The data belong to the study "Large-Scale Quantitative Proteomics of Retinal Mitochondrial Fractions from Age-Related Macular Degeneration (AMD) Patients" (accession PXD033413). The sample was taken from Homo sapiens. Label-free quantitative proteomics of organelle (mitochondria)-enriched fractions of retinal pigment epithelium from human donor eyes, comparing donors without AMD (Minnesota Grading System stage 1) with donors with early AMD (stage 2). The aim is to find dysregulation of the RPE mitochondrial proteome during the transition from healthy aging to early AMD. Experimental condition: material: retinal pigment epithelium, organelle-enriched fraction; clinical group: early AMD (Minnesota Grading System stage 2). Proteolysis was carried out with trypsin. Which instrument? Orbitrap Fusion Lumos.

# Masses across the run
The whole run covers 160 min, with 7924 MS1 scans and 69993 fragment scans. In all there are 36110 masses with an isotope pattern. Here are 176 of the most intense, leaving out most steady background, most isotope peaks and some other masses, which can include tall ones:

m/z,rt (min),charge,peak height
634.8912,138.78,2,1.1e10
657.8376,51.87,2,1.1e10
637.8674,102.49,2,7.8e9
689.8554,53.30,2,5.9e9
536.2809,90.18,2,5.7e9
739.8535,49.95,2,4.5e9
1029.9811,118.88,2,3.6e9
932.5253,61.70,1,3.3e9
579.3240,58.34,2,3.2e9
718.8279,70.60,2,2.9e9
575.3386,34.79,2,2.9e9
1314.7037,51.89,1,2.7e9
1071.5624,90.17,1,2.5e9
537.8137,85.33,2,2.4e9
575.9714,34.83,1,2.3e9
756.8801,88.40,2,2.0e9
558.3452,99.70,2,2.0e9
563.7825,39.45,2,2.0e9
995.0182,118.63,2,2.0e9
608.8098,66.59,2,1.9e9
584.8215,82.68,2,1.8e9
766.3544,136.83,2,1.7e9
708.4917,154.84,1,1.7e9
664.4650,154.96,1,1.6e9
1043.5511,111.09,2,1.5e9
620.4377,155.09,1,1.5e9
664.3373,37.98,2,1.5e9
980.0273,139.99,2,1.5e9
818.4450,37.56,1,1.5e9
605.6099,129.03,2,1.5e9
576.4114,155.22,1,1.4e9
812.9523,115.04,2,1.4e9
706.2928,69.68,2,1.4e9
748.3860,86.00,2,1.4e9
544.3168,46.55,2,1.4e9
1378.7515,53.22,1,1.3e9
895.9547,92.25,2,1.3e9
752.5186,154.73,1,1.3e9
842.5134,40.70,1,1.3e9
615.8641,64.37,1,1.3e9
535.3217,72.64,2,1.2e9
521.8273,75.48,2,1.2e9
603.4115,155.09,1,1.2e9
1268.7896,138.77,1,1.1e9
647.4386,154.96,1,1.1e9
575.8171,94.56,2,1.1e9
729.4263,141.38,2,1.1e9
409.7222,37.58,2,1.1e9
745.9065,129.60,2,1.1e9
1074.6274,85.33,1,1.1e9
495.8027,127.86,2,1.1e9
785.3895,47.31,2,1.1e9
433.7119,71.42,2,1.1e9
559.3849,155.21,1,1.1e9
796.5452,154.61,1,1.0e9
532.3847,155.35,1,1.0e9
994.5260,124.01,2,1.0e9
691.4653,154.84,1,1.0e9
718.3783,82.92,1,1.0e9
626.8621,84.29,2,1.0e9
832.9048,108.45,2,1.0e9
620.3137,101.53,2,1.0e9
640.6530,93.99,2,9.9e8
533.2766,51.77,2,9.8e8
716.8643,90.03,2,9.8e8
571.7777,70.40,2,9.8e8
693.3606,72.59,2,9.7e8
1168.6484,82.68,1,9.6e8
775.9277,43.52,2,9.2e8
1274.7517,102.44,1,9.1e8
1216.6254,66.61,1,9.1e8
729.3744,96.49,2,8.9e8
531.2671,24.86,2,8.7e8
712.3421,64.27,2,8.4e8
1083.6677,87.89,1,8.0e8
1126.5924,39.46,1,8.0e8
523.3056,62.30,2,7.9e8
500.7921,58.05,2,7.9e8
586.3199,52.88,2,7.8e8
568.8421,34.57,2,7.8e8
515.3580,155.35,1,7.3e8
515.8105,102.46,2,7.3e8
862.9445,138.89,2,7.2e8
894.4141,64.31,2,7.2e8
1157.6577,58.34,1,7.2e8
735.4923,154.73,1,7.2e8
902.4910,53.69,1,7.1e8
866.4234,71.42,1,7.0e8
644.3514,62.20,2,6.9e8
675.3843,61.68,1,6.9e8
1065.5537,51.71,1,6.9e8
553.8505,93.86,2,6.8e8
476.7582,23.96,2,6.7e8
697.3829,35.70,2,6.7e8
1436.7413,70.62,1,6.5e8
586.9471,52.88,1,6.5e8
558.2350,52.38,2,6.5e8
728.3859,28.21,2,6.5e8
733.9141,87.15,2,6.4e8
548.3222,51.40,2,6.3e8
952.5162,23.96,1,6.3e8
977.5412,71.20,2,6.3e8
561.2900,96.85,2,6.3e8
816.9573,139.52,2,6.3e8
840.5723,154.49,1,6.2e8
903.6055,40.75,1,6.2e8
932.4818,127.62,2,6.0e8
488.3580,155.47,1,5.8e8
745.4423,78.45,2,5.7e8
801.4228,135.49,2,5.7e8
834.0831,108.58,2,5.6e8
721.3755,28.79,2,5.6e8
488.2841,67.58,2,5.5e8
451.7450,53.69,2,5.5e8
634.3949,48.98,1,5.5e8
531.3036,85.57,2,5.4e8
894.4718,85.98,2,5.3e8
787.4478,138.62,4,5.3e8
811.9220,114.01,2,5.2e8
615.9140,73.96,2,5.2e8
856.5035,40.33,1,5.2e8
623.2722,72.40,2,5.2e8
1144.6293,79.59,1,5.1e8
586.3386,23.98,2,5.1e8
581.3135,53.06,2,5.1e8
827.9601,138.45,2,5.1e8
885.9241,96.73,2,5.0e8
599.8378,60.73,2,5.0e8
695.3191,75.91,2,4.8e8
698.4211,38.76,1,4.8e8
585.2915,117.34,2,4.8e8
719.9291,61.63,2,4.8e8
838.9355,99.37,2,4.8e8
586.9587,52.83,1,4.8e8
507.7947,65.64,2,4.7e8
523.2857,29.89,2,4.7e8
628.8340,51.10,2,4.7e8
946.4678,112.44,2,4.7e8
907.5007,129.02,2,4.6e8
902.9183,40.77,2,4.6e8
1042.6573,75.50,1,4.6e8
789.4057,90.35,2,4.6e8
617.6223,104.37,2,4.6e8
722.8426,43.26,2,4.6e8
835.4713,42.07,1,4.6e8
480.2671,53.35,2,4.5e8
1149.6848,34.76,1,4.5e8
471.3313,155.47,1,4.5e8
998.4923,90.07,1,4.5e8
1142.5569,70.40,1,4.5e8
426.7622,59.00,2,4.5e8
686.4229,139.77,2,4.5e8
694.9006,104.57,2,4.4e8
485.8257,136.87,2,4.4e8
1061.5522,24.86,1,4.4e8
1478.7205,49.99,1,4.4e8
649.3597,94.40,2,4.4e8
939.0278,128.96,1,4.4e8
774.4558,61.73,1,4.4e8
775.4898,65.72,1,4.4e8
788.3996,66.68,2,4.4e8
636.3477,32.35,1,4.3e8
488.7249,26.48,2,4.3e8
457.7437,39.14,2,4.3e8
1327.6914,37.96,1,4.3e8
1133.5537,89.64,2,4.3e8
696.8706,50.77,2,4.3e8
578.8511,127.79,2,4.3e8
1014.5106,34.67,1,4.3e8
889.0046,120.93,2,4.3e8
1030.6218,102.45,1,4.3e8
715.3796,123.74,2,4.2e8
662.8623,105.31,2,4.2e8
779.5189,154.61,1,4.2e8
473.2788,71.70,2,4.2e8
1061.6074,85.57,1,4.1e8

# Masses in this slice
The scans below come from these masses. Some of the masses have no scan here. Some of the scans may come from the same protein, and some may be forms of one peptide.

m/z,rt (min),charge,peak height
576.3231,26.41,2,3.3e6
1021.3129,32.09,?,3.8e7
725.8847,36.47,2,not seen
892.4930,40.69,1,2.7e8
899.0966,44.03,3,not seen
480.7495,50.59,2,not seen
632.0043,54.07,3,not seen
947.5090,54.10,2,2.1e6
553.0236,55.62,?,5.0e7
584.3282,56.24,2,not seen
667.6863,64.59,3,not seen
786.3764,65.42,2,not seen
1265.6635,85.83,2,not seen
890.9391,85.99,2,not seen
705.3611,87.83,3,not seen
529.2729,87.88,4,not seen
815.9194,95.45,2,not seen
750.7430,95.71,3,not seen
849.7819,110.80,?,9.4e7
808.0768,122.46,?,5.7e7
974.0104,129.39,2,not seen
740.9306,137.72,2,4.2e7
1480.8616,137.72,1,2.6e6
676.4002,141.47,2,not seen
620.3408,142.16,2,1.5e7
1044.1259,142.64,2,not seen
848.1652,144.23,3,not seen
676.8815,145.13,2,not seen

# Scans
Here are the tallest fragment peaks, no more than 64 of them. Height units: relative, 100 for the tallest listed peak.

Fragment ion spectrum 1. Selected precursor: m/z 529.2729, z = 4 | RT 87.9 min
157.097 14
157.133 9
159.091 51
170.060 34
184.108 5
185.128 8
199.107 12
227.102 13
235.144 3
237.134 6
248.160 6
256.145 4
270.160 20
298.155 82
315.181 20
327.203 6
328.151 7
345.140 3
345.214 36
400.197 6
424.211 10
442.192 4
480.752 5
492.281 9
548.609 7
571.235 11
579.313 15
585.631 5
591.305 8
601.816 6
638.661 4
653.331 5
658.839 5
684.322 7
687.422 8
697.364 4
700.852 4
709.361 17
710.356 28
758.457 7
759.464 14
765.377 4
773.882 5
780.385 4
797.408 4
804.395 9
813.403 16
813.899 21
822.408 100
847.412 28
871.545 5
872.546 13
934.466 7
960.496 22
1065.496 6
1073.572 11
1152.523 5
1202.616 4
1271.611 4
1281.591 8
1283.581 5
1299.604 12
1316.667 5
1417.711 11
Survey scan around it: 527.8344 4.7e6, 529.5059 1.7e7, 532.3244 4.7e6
What it could be:
- GVWKPETNEILHMSFPTK [firm, 99%]
From: Trimeric intracellular cation channel type A (TMEM38A, Q9H6F2)
Annotation: {"157.097": "b2", "159.091": "immonium W", "199.107": "internal PT", "227.102": "internal PE", "248.160": "y2", "315.181": "a3", "327.203": "y3-H2O", "328.151": "internal PET", "345.140": "internal ETN", "345.214": "y3", "424.211": "y7^2", "442.192": "internal PETN", "480.752": "y8^2", "492.281": "y4", "548.609": "y14^3", "571.235": "internal PETNE", "579.313": "y5", "591.305": "y15^3", "601.816": "y10^2", "653.331": "y16^3", "658.839": "y11^2", "684.322": "internal PETNEI", "697.364": "b6", "700.852": "y12-NH3^2", "709.361": "y12^2", "710.356": "y6", "773.882": "y13^2", "813.403": "y14-H2O^2", "813.899": "y14-NH3^2", "822.408": "y14^2", "847.412": "y7", "960.496": "y8", "1073.572": "y9", "1202.616": "y10", "1316.667": "y11", "1417.711": "y12"}

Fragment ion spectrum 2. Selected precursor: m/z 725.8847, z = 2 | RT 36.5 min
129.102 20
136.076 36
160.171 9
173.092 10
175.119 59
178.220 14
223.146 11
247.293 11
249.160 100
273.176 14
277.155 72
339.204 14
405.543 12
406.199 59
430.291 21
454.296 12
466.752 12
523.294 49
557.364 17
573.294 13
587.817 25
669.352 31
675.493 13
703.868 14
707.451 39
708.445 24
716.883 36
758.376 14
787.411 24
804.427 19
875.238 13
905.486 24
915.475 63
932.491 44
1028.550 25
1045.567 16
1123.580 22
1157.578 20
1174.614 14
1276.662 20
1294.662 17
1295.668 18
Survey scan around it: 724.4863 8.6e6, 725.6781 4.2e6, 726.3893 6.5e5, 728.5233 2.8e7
What it could be:
- LYEIGAGTSEVRR [firm, 99%]
From: Isovaleryl-CoA dehydrogenase, mitochondrial (IVD, P26440)
Annotation: {"136.076": "immonium Y", "175.119": "y1", "249.160": "a2", "277.155": "b2", "406.199": "b3", "430.291": "y3", "466.752": "y9^2", "523.294": "y10^2", "587.817": "y11^2", "669.352": "y12^2", "716.883": "parent-H2O^2", "787.411": "b8-H2O", "804.427": "y7", "915.475": "y9-NH3", "932.491": "y9", "1028.550": "y10-NH3", "1045.567": "y10", "1157.578": "y11-NH3", "1174.614": "y11", "1276.662": "b12"}

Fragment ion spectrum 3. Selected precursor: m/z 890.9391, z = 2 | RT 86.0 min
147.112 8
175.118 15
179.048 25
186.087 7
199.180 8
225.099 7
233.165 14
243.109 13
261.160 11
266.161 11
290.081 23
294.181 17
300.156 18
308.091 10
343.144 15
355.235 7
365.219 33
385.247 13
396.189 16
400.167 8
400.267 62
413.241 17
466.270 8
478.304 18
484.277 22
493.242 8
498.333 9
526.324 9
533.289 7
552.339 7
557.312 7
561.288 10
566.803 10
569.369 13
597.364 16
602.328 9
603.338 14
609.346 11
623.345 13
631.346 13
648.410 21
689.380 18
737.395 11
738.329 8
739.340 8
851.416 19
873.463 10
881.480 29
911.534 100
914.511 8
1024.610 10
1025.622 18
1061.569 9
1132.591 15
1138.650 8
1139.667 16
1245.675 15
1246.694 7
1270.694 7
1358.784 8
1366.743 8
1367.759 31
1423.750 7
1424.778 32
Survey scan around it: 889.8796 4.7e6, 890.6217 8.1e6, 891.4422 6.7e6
What it could be:
- LFYHKPQFAILDEC[+57.0215] [firm, 99%]
From: ATP-binding cassette sub-family D member 3 (ABCD3, P28288)
Annotation: {"179.048": "y1", "233.165": "a2", "261.160": "b2", "290.081": "y2-H2O", "308.091": "y2", "533.289": "a4", "561.288": "b4", "566.803": "b9^2", "623.345": "b10^2", "689.380": "b5", "737.395": "b12^2", "1061.569": "b8", "1132.591": "b9", "1245.675": "b10", "1358.784": "b11"}

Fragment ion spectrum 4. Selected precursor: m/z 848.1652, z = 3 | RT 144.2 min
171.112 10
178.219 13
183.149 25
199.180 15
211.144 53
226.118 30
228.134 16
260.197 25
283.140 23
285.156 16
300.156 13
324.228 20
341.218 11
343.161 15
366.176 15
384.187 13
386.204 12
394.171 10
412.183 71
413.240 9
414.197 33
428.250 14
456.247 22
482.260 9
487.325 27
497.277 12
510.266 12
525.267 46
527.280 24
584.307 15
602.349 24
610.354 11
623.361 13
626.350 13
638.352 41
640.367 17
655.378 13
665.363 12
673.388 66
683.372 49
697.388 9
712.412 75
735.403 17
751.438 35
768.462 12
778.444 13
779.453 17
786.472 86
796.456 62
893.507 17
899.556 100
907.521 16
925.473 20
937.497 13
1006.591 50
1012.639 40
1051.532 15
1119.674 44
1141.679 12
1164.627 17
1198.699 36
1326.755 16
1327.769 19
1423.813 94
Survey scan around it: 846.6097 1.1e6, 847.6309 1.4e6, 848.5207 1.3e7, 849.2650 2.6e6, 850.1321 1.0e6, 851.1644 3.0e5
What it could be:
- GIEGVQVIPLIPGAGEIIIADNIIK [firm, 99%]
From: ATP-binding cassette sub-family D member 3 (ABCD3, P28288)
Annotation: {"171.112": "b2", "183.149": "internal IP-CO", "211.144": "internal IP", "226.118": "internal PGA", "228.134": "internal VQ", "260.197": "y2", "283.140": "internal PGAG", "285.156": "internal GVQ", "300.156": "b3", "324.228": "internal IPL", "341.218": "internal QVI", "343.161": "internal DNI", "412.183": "internal PGAGE", "413.240": "internal GEII", "414.197": "internal EGVQ", "428.250": "a5", "456.247": "b5", "487.325": "y4", "525.267": "internal PGAGEI", "584.307": "b6", "602.349": "y5", "655.378": "y6-H2O", "665.363": "b7-H2O", "673.388": "y6", "683.372": "b7", "712.412": "y14^2", "768.462": "y7-H2O", "778.444": "b8-H2O", "786.472": "y7", "796.456": "b8", "893.507": "b9", "899.556": "y8", "1006.591": "b10", "1012.639": "y9", "1119.674": "b11", "1141.679": "y10", "1198.699": "y11", "1326.755": "y13", "1327.769": "b14-NH3", "1423.813": "y14"}

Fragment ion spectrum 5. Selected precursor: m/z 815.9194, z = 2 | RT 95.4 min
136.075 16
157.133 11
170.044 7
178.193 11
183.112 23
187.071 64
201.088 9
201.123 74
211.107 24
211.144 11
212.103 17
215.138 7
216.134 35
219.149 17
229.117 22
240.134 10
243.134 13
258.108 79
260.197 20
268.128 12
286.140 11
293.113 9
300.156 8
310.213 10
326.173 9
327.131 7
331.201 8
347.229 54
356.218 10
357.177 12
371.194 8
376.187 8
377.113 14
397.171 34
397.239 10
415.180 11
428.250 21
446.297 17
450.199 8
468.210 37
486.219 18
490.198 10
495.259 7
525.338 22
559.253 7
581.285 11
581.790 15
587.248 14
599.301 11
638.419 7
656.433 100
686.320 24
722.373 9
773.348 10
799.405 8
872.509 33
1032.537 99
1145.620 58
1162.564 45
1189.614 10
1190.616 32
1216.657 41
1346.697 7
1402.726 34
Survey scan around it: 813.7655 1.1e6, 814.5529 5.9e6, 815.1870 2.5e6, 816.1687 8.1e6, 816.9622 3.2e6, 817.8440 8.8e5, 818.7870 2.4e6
What it could be:
- EVGEAIC[+57.0215]TDPLVSKI [firm, 99%]
From: Succinate-semialdehyde dehydrogenase, mitochondrial (ALDH5A1, P51649)
Annotation: {"187.071": "internal GE", "201.088": "internal EA", "201.123": "a2", "211.107": "b2-H2O", "211.144": "internal PL", "216.134": "internal SK", "229.117": "b2", "258.108": "internal GEA", "260.197": "y2", "268.128": "b3-H2O", "286.140": "b3", "310.213": "internal PLV", "326.173": "internal DPL", "347.229": "y3", "357.177": "internal VGEA", "371.194": "internal GEAI", "377.113": "internal C[+57.0215]TD", "397.171": "b4-H2O", "415.180": "b4", "446.297": "y4", "468.210": "b5-H2O", "486.219": "b5", "490.198": "internal IC[+57.0215]TD", "525.338": "internal PLVSK", "581.285": "b6-H2O", "599.301": "b6", "638.419": "y6-H2O", "656.433": "y6", "872.509": "y8", "1032.537": "y9", "1145.620": "y10", "1216.657": "y11", "1402.726": "y13"}

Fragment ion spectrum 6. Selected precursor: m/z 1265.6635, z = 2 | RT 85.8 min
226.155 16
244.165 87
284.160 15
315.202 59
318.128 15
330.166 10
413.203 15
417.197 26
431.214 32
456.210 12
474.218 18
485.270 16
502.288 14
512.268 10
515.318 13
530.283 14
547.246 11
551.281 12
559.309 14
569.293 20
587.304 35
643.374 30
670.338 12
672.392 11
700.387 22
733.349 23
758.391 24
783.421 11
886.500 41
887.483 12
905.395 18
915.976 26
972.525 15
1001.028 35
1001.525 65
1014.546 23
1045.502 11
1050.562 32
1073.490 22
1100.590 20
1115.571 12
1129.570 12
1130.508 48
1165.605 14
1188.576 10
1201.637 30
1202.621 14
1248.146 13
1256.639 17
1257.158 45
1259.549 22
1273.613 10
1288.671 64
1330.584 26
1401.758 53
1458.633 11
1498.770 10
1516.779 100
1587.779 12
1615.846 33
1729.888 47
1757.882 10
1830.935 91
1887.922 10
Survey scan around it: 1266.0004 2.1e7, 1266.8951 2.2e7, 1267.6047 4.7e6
What it could be:
- ISTEVGITNVDLSTVDKDQSIAPK [firm, 99%]
From: Dolichyl-diphosphooligosaccharide--protein glycosyltransferase subunit 2 (RPN2, P04844)
Annotation: {"226.155": "y2-H2O", "244.165": "y2", "284.160": "b3-H2O", "315.202": "y3", "318.128": "internal STE", "330.166": "internal TEV", "413.203": "b4-H2O", "417.197": "internal STEV", "431.214": "b4", "502.288": "a5", "512.268": "b5-H2O", "515.318": "y5", "530.283": "b5", "559.309": "a6", "569.293": "b6-H2O", "587.304": "b6", "643.374": "y6", "672.392": "a7", "700.387": "b7", "783.421": "b8-H2O", "886.500": "y8", "915.976": "y17^2", "972.525": "y18^2", "1001.028": "y19^2", "1001.525": "y9", "1014.546": "b10", "1050.562": "y20^2", "1100.590": "y10", "1129.570": "b11", "1165.605": "y22^2", "1201.637": "y11", "1257.158": "parent-NH3^2", "1288.671": "y12", "1401.758": "y13", "1498.770": "y14-H2O", "1516.779": "y14", "1615.846": "y15", "1729.888": "y16", "1830.935": "y17"}
Probably mixed in: VGDSVDAEGPAGDSVDAEGPLGDNIQAEGPAGDSVDAEGR [z=3] - y5 547.246, y7 733.349, y9 905.395, y11 1073.490, y12 1130.508, y13 1259.549, y14 1330.584

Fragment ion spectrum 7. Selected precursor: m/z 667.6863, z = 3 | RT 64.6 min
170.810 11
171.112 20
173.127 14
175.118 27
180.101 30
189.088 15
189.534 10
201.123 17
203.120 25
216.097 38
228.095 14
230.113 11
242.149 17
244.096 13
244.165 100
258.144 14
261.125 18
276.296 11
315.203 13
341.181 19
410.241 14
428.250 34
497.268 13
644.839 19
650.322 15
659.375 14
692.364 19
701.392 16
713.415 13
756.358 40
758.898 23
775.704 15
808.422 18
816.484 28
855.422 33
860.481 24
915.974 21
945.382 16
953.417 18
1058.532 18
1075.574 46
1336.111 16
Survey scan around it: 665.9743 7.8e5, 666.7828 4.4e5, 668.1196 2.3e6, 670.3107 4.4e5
Compared with scan 6, this peptide measures about 529.28 Da lighter. The peaks in common include that scan's y2, y3 and y17^2. Shifted by that mass: scan 6's b7 to 171.112 (b2 here).
What it could be:
- GITNVDLSTVDKDQSIAPK [good, 90%]
From: Dolichyl-diphosphooligosaccharide--protein glycosyltransferase subunit 2 (RPN2, P04844)
Annotation: {"171.112": "b2", "244.165": "y2", "315.203": "y3", "428.250": "internal ITNV", "644.839": "y12^2", "701.392": "y13^2", "758.898": "y14^2", "808.422": "y15^2", "915.974": "y17^2"}

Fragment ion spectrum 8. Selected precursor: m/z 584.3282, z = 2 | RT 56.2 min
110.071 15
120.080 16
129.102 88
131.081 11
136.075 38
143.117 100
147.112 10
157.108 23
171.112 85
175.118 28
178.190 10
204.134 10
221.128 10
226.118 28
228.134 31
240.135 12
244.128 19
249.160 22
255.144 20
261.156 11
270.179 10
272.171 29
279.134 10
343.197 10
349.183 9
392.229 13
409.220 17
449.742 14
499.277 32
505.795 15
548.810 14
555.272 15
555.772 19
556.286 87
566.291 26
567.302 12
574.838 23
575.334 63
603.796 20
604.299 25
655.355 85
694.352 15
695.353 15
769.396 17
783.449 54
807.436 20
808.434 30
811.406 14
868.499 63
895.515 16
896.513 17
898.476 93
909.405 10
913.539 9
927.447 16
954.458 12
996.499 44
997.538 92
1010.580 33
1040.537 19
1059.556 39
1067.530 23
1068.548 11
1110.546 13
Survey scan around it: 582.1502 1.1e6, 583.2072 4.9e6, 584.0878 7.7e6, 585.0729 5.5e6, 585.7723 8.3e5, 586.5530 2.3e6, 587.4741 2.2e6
What it could be:
- AVVDKVFFSR [firm, 99%]
From: ATP-binding cassette sub-family D member 3 (ABCD3, P28288)
Annotation: {"120.080": "immonium F", "143.117": "a2", "157.108": "y1-H2O", "171.112": "b2", "175.118": "y1", "244.128": "internal DK", "270.179": "b3", "343.197": "internal VDK", "392.229": "y6^2", "409.220": "y3", "449.742": "y7^2", "499.277": "y8^2", "548.810": "y9^2", "556.286": "y4", "655.355": "y5", "783.449": "y6", "898.476": "y7", "997.538": "y8"}
Probably mixed in: VAGMLQSFQGK [z=2] - y1 147.112, y2 204.134, b3 228.134, y5 566.291, y6 694.352, y7 807.436

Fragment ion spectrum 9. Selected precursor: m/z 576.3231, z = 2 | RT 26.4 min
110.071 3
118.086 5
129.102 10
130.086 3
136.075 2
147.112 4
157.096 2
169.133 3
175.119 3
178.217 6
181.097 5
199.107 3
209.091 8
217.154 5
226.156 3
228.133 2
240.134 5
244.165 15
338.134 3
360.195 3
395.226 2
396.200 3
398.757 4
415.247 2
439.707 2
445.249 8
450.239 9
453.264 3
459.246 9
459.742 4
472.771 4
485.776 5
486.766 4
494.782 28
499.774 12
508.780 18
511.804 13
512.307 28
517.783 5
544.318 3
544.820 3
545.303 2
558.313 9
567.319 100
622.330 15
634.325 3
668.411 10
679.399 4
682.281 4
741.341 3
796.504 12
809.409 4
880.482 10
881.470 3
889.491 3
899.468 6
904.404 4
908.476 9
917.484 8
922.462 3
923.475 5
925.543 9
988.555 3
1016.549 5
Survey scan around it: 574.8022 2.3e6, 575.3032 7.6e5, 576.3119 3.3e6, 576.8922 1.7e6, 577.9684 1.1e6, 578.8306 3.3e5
What it could be:
- EPEKRPPTVV [firm, 99%]
From: Dolichyl-diphosphooligosaccharide--protein glycosyltransferase subunit 2 (RPN2, P04844)
Annotation: {"118.086": "y1", "199.107": "a2", "209.091": "b2-H2O", "217.154": "y2", "338.134": "b3-H2O", "360.195": "b6-H2O^2", "395.226": "internal PPTV", "398.757": "y7^2", "415.247": "y4", "459.246": "b8-H2O^2", "459.742": "b8-NH3^2", "508.780": "b9-H2O^2", "511.804": "y9^2", "512.307": "y5", "517.783": "b9^2", "567.319": "parent-H2O^2", "622.330": "b5-H2O", "668.411": "y6", "796.504": "y7", "917.484": "b8-H2O", "925.543": "y8", "1016.549": "b9-H2O"}

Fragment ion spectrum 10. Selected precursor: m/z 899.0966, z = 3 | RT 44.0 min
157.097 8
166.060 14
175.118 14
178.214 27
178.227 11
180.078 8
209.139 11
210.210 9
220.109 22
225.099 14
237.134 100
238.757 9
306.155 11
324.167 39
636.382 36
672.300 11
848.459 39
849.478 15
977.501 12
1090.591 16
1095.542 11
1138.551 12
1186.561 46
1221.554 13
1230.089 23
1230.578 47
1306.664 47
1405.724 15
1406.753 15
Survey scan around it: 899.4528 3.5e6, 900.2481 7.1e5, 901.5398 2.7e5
What it could be:
- VHSPSGAVEEC[+57.0215]HVSELEPDKYAVR [good, 90%]
From: Filamin-B (FLNB, O75369)
Annotation: {"175.118": "y1", "209.139": "a2", "225.099": "internal HS", "237.134": "b2", "306.155": "b3-H2O", "324.167": "b3", "636.382": "y5", "848.459": "y7", "977.501": "y8", "1090.591": "y9", "1186.561": "y21^2", "1221.554": "y22-NH3^2", "1230.089": "y22^2", "1306.664": "y11", "1405.724": "y12"}

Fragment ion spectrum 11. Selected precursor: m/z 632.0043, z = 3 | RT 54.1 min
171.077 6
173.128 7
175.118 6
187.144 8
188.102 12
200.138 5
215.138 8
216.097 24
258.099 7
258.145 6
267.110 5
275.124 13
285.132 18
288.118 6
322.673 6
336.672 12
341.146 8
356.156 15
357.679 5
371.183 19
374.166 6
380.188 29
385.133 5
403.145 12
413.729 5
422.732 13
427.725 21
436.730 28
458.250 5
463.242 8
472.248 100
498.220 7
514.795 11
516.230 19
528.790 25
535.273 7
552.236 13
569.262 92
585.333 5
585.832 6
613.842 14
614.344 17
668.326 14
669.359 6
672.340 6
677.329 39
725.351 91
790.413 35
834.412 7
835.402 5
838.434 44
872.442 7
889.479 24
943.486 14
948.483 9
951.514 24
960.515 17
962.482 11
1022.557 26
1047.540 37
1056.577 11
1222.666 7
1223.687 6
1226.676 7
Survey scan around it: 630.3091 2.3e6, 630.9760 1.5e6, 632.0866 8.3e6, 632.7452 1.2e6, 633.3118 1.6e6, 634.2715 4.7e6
What it could be:
- HHFLHSLALLGVPHC[+57.0215]R [firm, 99%]
From: Transmembrane protein 256 (TMEM256, Q8N2U0)
Annotation: {"175.118": "y1", "275.124": "b2", "285.132": "y4^2", "336.672": "b5^2", "371.183": "b6-H2O^2", "380.188": "b6^2", "427.725": "b7-H2O^2", "436.730": "b7^2", "463.242": "b8-H2O^2", "472.248": "b8^2", "528.790": "b9^2", "535.273": "b4", "552.236": "y4-NH3", "569.262": "y4", "585.333": "b10^2", "585.832": "b10^2+i", "613.842": "b11^2", "614.344": "b11^2+i", "668.326": "y5", "672.340": "b5", "725.351": "y6", "838.434": "y7", "872.442": "b7", "943.486": "b8", "951.514": "y8", "1022.557": "y9", "1056.577": "b9", "1222.666": "y11", "1226.676": "b11"}

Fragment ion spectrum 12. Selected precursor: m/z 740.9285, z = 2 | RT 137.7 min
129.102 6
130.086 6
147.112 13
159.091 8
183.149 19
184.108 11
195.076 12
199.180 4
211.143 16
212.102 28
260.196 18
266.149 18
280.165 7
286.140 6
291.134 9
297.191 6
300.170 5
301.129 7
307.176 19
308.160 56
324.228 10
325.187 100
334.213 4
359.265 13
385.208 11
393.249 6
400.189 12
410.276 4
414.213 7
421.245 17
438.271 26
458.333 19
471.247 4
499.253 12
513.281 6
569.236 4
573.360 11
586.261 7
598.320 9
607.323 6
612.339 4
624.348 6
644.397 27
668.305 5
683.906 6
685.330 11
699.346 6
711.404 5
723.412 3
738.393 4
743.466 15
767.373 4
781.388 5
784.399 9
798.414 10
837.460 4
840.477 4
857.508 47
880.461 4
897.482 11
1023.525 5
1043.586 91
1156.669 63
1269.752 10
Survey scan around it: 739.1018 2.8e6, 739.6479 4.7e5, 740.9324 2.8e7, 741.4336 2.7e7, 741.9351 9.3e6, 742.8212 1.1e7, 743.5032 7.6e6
What it could be:
- NPILWNVADVVIK [firm, 99%]
From: Dolichyl-diphosphooligosaccharide--protein glycosyltransferase subunit 2 (RPN2, P04844)
Annotation: {"129.102": "y1-H2O", "130.086": "y1-NH3", "147.112": "y1", "159.091": "immonium W", "183.149": "internal PI-CO", "184.108": "a2", "195.076": "b2-NH3", "211.143": "internal PI", "212.102": "b2", "260.196": "y2", "286.140": "internal VAD", "297.191": "a3", "300.170": "internal LW", "301.129": "internal WN", "307.176": "b3-H2O", "308.160": "b3-NH3", "324.228": "internal PIL", "325.187": "b3", "359.265": "y3", "385.208": "internal VADV", "410.276": "a4", "414.213": "internal LWN", "421.245": "b4-NH3", "438.271": "b4", "458.333": "y4", "513.281": "internal LWNV", "573.360": "y5", "607.323": "b5-NH3", "624.348": "b5", "644.397": "y6", "683.906": "y12^2", "738.393": "b6", "743.466": "y7", "837.460": "b7", "840.477": "y8-NH3", "857.508": "y8", "1023.525": "b9", "1043.586": "y9", "1156.669": "y10", "1269.752": "y11"}

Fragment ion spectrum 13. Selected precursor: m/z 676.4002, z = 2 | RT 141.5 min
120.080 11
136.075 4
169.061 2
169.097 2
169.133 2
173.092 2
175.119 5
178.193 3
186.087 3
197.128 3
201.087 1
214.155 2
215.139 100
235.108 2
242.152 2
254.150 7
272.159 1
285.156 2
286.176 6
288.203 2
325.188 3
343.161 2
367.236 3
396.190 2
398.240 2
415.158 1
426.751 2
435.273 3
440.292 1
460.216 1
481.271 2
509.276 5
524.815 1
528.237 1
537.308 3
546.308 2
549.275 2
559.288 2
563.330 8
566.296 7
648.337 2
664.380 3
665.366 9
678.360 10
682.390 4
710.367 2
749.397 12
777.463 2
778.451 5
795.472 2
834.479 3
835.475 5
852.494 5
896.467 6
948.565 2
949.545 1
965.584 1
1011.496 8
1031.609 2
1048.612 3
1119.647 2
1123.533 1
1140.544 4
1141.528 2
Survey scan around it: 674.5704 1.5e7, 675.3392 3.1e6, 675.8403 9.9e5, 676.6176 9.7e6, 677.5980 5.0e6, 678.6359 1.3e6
What it could be:
- QLGNLGVLGITAPV [firm, 99%]
From: Isovaleryl-CoA dehydrogenase, mitochondrial (IVD, P26440)
Annotation: {"169.097": "internal AP", "173.092": "internal TA", "197.128": "y2-H2O", "214.155": "a2", "215.139": "y2", "242.152": "b2", "254.150": "internal GIT-H2O", "272.159": "internal GIT", "285.156": "internal LGN", "286.176": "y3", "396.190": "b4-NH3", "398.240": "internal LGNL", "509.276": "b5-NH3", "566.296": "b6-NH3", "664.380": "b7-H2O", "665.366": "b7-NH3", "682.390": "b7", "777.463": "b8-H2O", "778.451": "b8-NH3", "795.472": "b8", "834.479": "b9-H2O", "835.475": "b9-NH3", "852.494": "b9", "965.584": "b10", "1048.612": "b11-H2O", "1119.647": "b12-H2O"}

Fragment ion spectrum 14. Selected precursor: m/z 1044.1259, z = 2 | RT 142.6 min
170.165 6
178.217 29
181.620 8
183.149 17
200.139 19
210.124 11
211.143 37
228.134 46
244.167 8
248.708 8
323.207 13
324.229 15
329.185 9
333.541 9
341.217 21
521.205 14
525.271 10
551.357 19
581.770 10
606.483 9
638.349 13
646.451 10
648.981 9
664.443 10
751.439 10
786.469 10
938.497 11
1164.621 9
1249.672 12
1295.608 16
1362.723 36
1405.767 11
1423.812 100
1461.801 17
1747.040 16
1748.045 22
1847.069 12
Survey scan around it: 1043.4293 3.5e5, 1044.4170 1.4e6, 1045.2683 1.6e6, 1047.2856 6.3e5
Relative to scan 4, this peptide measures about 455.24 Da lighter. Recurring here: scan 4's y7 and y14. Moved by the same mass: scan 4's b7 to 228.134 (b2 here), b8 to 341.217 (b3 here), b10 to 551.357 (b5 here), b11 to 664.443 (b6 here).
What it could be:
- QVIPLIPGAGEIIIADNIIK [good, 90%]
From: ATP-binding cassette sub-family D member 3 (ABCD3, P28288)
Annotation: {"183.149": "internal IP-CO", "200.139": "a2", "210.124": "b2-H2O", "211.143": "internal IP", "228.134": "b2", "323.207": "b3-H2O", "324.229": "internal IPL", "341.217": "b3", "551.357": "b5", "664.443": "b6", "786.469": "y7", "1423.812": "y14", "1747.040": "y17", "1748.045": "y17+i"}

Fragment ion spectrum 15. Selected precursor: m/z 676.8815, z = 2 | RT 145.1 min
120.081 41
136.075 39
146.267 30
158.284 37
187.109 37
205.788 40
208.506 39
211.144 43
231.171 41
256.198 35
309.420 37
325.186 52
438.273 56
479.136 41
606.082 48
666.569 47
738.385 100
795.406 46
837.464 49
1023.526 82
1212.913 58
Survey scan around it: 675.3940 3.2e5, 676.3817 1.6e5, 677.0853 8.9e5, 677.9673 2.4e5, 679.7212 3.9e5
Relative to scan 12, this peptide measures about 128.09 Da lighter. The peaks in common include scan 12's b3, b4, b6, b7 and b9. Moved by the same mass: that scan's y3 to 231.171 (y2 here).
What it could be:
- NPILWNVADVVI [firm, 99%]
From: Dolichyl-diphosphooligosaccharide--protein glycosyltransferase subunit 2 (RPN2, P04844)
Annotation: {"231.171": "y2", "325.186": "b3", "438.273": "b4", "738.385": "b6", "837.464": "b7", "1023.526": "b9"}

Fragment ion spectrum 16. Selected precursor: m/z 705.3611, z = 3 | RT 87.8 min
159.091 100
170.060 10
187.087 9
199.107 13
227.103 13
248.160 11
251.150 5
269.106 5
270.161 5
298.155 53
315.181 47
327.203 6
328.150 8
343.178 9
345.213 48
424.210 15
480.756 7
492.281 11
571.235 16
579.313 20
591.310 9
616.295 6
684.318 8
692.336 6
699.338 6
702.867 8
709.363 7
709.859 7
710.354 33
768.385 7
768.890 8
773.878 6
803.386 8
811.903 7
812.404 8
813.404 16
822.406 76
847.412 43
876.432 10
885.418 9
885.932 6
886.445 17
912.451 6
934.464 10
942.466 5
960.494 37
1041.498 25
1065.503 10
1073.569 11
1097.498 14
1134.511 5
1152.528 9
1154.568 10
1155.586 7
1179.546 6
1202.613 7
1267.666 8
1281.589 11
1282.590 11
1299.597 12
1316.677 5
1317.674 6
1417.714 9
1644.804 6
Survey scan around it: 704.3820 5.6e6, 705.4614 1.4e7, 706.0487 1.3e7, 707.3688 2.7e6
The same neutral mass as scan 1, in a different charge state and at about the same time. Shared peaks include scan 1's y8^2, y10, y11, y12, y12^2, y13^2, y14^2 and y15^3.
What it could be:
- GVWKPETNEILHMSFPTK [firm, 99%]
From: Trimeric intracellular cation channel type A (TMEM38A, Q9H6F2)
Annotation: {"159.091": "immonium W", "199.107": "internal PT", "227.103": "internal PE", "248.160": "y2", "251.150": "internal LH", "269.106": "internal HM", "315.181": "a3", "327.203": "y3-H2O", "328.150": "internal PET", "343.178": "b3", "345.213": "y3", "424.210": "y7^2", "480.756": "y8^2", "492.281": "y4", "571.235": "internal PETNE", "579.313": "y5", "591.310": "y15^3", "684.318": "internal PETNEI", "692.336": "y6-H2O", "702.867": "b12^2", "709.363": "y12^2", "709.859": "y12^2+i", "710.354": "y6", "768.385": "b13^2", "768.890": "b13^2+i", "773.878": "y13^2", "803.386": "b14-NH3^2", "811.903": "b14^2", "812.404": "b14^2+i", "813.404": "y14-H2O^2", "822.406": "y14^2", "847.412": "y7", "876.432": "b15-H2O^2", "912.451": "b8", "960.494": "y8", "1041.498": "b9", "1202.613": "y10", "1267.666": "b11", "1316.677": "y11", "1317.674": "y11+i", "1417.714": "y12"}

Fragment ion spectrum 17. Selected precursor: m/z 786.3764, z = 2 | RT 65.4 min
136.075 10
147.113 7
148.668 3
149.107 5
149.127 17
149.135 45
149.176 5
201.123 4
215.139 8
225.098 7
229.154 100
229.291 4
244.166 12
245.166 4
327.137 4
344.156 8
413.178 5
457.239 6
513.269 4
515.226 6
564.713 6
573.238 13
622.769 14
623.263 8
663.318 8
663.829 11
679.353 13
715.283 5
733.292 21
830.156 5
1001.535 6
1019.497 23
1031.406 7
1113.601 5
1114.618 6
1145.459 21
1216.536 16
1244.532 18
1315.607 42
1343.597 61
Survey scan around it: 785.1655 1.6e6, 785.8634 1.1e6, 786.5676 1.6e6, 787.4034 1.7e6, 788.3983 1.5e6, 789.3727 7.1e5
What it could be:
- RENDMSPSNNVVPI [good, 90%]
From: Ras-related protein Rab-11A (RAB11A, P62491)
Annotation: {"229.154": "y2", "413.178": "internal PSNN", "515.226": "b4", "573.238": "b10^2", "622.769": "b11^2", "715.283": "b6-H2O", "733.292": "b6", "1031.406": "b9", "1145.459": "b10", "1216.536": "a11", "1244.532": "b11", "1315.607": "a12", "1343.597": "b12"}

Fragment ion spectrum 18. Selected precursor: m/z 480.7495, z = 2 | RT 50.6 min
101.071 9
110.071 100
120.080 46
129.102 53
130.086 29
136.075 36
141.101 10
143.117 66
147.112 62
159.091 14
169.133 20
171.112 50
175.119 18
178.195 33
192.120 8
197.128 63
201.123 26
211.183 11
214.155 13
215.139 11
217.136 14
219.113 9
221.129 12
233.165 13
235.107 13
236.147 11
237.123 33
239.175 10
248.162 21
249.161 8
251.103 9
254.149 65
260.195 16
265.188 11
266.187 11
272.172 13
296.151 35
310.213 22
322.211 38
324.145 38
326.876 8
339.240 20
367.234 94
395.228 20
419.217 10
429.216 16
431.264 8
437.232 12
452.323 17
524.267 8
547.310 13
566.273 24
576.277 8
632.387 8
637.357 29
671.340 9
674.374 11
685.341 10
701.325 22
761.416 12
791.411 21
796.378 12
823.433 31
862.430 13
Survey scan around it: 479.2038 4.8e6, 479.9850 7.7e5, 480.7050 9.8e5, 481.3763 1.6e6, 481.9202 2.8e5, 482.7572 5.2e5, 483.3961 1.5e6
What it could be:
- HWLEFTK [firm, 99%]
From: FERM domain-containing protein 5 (FRMD5, Q7Z6J6)
Annotation: {"110.071": "immonium H", "120.080": "immonium F", "129.102": "y1-H2O", "130.086": "y1-NH3", "147.112": "y1", "159.091": "immonium W", "248.162": "y2", "296.151": "a2", "324.145": "b2", "395.228": "y3", "419.217": "b3-H2O", "429.216": "internal WLE", "437.232": "b3", "524.267": "y4", "566.273": "b4", "576.277": "internal WLEF", "637.357": "y5", "796.378": "b6-H2O", "823.433": "y6"}

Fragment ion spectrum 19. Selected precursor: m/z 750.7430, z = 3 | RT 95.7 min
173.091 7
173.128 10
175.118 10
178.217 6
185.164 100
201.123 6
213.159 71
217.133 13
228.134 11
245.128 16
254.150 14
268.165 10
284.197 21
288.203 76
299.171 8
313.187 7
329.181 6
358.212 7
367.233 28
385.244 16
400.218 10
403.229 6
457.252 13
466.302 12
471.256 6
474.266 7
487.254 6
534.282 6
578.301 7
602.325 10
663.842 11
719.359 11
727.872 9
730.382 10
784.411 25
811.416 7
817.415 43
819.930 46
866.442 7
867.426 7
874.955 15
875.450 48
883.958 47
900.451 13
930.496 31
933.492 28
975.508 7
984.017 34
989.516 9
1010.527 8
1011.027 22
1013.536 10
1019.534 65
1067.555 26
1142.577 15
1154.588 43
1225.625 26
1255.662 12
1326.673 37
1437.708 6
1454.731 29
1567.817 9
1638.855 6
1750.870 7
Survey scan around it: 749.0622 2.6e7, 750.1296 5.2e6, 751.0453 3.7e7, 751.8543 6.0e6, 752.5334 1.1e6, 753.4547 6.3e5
What it could be:
- VLATVQALQTASHLSQQADLR [firm, 99%]
From: Dolichyl-diphosphooligosaccharide--protein glycosyltransferase subunit 2 (RPN2, P04844)
Annotation: {"173.091": "internal AT", "173.128": "internal TV-CO", "175.118": "y1", "185.164": "a2", "201.123": "internal TV", "213.159": "b2", "228.134": "internal VQ", "284.197": "b3", "288.203": "y2", "299.171": "internal VQA", "313.187": "internal QAL", "329.181": "internal TVQ", "367.233": "b4-H2O", "385.244": "b4", "400.218": "internal ATVQ", "403.229": "y3", "466.302": "b5-H2O", "474.266": "y4", "534.282": "y9^2", "602.325": "y5", "663.842": "y12^2", "719.359": "y13-NH3^2", "727.872": "y13^2", "730.382": "y6", "784.411": "y14^2", "811.416": "y15-NH3^2", "817.415": "y7", "819.930": "y15^2", "874.955": "y16-H2O^2", "875.450": "y16-NH3^2", "883.958": "y16^2", "930.496": "y8", "933.492": "y17^2", "975.508": "y18-NH3^2", "984.017": "y18^2", "1010.527": "y19-H2O^2", "1011.027": "y19-NH3^2", "1019.534": "y19^2", "1067.555": "y9", "1154.588": "y10", "1225.625": "y11", "1326.673": "y12", "1437.708": "y13-NH3", "1454.731": "y13", "1567.817": "y14", "1638.855": "y15"}

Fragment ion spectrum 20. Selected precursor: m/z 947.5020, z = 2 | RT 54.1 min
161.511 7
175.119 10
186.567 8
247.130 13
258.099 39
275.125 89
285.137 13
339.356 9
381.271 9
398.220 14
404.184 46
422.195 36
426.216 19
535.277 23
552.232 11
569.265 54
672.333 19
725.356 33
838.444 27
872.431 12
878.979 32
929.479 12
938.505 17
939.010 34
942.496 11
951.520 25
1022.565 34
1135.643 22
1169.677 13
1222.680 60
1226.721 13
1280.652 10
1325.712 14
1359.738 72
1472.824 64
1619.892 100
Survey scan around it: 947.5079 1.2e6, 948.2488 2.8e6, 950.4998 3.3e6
The same neutral mass as scan 11, at another charge and at about the same time. Shared peaks include that scan's b5, y1, y4, y6, y7, y8, y9 and y11.
What it could be:
- HHFLHSLALLGVPHC[+57.0215]R [firm, 99%]
From: Transmembrane protein 256 (TMEM256, Q8N2U0)
Annotation: {"175.119": "y1", "247.130": "a2", "275.125": "b2", "285.137": "internal HF", "398.220": "internal HFL", "404.184": "b3-H2O", "422.195": "b3", "535.277": "b4", "552.232": "y4-NH3", "569.265": "y4", "672.333": "b5", "725.356": "y6", "838.444": "y7", "878.979": "y15^2", "938.505": "parent-H2O^2", "939.010": "parent-NH3^2", "951.520": "y8", "1022.565": "y9", "1135.643": "y10", "1169.677": "b10", "1222.680": "y11", "1359.738": "y12", "1472.824": "y13", "1619.892": "y14"}

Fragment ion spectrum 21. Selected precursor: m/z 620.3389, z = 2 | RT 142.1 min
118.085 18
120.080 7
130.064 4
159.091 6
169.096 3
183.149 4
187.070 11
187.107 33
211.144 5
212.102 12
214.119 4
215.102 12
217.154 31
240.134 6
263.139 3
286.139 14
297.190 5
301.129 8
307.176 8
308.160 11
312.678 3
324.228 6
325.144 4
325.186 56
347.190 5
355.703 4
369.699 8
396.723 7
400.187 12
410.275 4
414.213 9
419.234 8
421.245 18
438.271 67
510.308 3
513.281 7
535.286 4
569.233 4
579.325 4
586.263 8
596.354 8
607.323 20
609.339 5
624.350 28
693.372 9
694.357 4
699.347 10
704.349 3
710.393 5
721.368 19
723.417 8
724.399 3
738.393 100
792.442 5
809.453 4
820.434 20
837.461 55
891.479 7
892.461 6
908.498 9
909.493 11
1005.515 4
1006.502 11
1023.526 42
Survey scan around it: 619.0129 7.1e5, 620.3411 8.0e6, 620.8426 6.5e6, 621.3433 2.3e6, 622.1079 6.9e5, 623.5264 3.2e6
Against scan 15, this peptide measures about 113.09 Da lighter. Shared peaks include scan 15's b3, b4, b6, b7 and b9. Shifted by that mass: that scan's y2 to 118.085 (y1 here).
What it could be:
- NPILWNVADVV [firm, 99%]
From: Dolichyl-diphosphooligosaccharide--protein glycosyltransferase subunit 2 (RPN2, P04844)
Annotation: {"118.085": "y1", "159.091": "immonium W", "183.149": "internal PI-CO", "187.070": "internal AD", "187.107": "internal DV-CO", "211.144": "internal PI", "212.102": "b2", "214.119": "internal NV", "215.102": "internal DV", "217.154": "y2", "286.139": "internal VAD", "297.190": "a3", "301.129": "internal WN", "307.176": "b3-H2O", "308.160": "b3-NH3", "324.228": "internal PIL", "325.186": "b3", "410.275": "a4", "414.213": "internal LWN", "421.245": "b4-NH3", "438.271": "b4", "510.308": "internal PILW", "513.281": "internal LWNV", "596.354": "a5", "607.323": "b5-NH3", "624.350": "b5", "710.393": "a6", "721.368": "b6-NH3", "723.417": "internal PILWNV", "738.393": "b6", "820.434": "b7-NH3", "837.461": "b7", "891.479": "b8-NH3", "908.498": "b8", "1005.515": "b9-H2O", "1006.502": "b9-NH3", "1023.526": "b9"}

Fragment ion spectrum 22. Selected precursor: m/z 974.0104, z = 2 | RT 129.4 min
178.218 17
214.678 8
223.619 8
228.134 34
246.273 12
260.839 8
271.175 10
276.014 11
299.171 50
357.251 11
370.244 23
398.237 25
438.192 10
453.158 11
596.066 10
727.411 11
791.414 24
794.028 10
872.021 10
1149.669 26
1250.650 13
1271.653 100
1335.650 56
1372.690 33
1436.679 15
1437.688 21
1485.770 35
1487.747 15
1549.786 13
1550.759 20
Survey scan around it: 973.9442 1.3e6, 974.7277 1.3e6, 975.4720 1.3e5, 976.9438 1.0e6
What it could be:
- GVAAVITPWNFPSAM[+15.9949]ITR [good, 85%]
From: Succinate-semialdehyde dehydrogenase, mitochondrial (ALDH5A1, P51649)
Annotation: {"228.134": "b3", "271.175": "a4", "299.171": "b4", "370.244": "a5", "398.237": "b5", "727.411": "y7-CH4SO", "791.414": "y7", "1271.653": "y11-CH4SO", "1335.650": "y11", "1372.690": "y12-CH4SO", "1436.679": "y12", "1437.688": "y12+i", "1549.786": "y13"}

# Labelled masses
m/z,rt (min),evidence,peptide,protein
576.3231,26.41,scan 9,EPEKRPPTVV,RPN2
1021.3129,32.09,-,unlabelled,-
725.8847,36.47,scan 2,LYEIGAGTSEVRR,IVD
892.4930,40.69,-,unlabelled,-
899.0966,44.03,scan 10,VHSPSGAVEEC[+57.0215]HVSELEPDKYAVR,FLNB
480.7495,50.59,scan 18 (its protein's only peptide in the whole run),HWLEFTK,FRMD5 (rests on one peptide)
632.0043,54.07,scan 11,HHFLHSLALLGVPHC[+57.0215]R,TMEM256
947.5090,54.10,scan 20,HHFLHSLALLGVPHC[+57.0215]R,TMEM256
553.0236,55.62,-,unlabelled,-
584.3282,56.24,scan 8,AVVDKVFFSR,ABCD3
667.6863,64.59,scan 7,GITNVDLSTVDKDQSIAPK,RPN2
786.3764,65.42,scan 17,RENDMSPSNNVVPI,RAB11A
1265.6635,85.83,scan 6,ISTEVGITNVDLSTVDKDQSIAPK,RPN2
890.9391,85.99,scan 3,LFYHKPQFAILDEC[+57.0215],ABCD3
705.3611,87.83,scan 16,GVWKPETNEILHMSFPTK,TMEM38A
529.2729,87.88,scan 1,GVWKPETNEILHMSFPTK,TMEM38A
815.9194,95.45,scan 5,EVGEAIC[+57.0215]TDPLVSKI,ALDH5A1
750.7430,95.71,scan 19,VLATVQALQTASHLSQQADLR,RPN2
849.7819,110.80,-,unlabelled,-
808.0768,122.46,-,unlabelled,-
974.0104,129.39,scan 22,GVAAVITPWNFPSAM[+15.9949]ITR,ALDH5A1
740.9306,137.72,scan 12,NPILWNVADVVIK,RPN2
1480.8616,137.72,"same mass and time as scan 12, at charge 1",NPILWNVADVVIK,RPN2
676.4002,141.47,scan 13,QLGNLGVLGITAPV,IVD
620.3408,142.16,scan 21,NPILWNVADVV,RPN2
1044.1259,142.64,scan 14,QVIPLIPGAGEIIIADNIIK,ABCD3
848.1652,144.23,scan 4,GIEGVQVIPLIPGAGEIIIADNIIK,ABCD3
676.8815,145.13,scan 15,NPILWNVADVVI,RPN2

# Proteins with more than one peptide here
- Scans 2 and 13: 2 peptides of Isovaleryl-CoA dehydrogenase, mitochondrial (IVD, P26440). These scans cover residues 86-99 and 402-414 of its 426 residues.
- Scans 3, 4, 8 and 14: 4 peptides of ATP-binding cassette sub-family D member 3 (ABCD3, P28288). These scans cover residues 57-66, 417-441 and 584-597 of its 659 residues.
- Scans 5 and 22: 2 peptides of Succinate-semialdehyde dehydrogenase, mitochondrial (ALDH5A1, P51649). These scans cover residues 196-213 and 266-280 of its 535 residues.
- Scans 6, 7, 9, 12, 15, 19 and 21: 7 peptides of Dolichyl-diphosphooligosaccharide--protein glycosyltransferase subunit 2 (RPN2, P04844). These scans cover residues 158-178, 369-392, 492-504 and 532-541 of its 631 residues.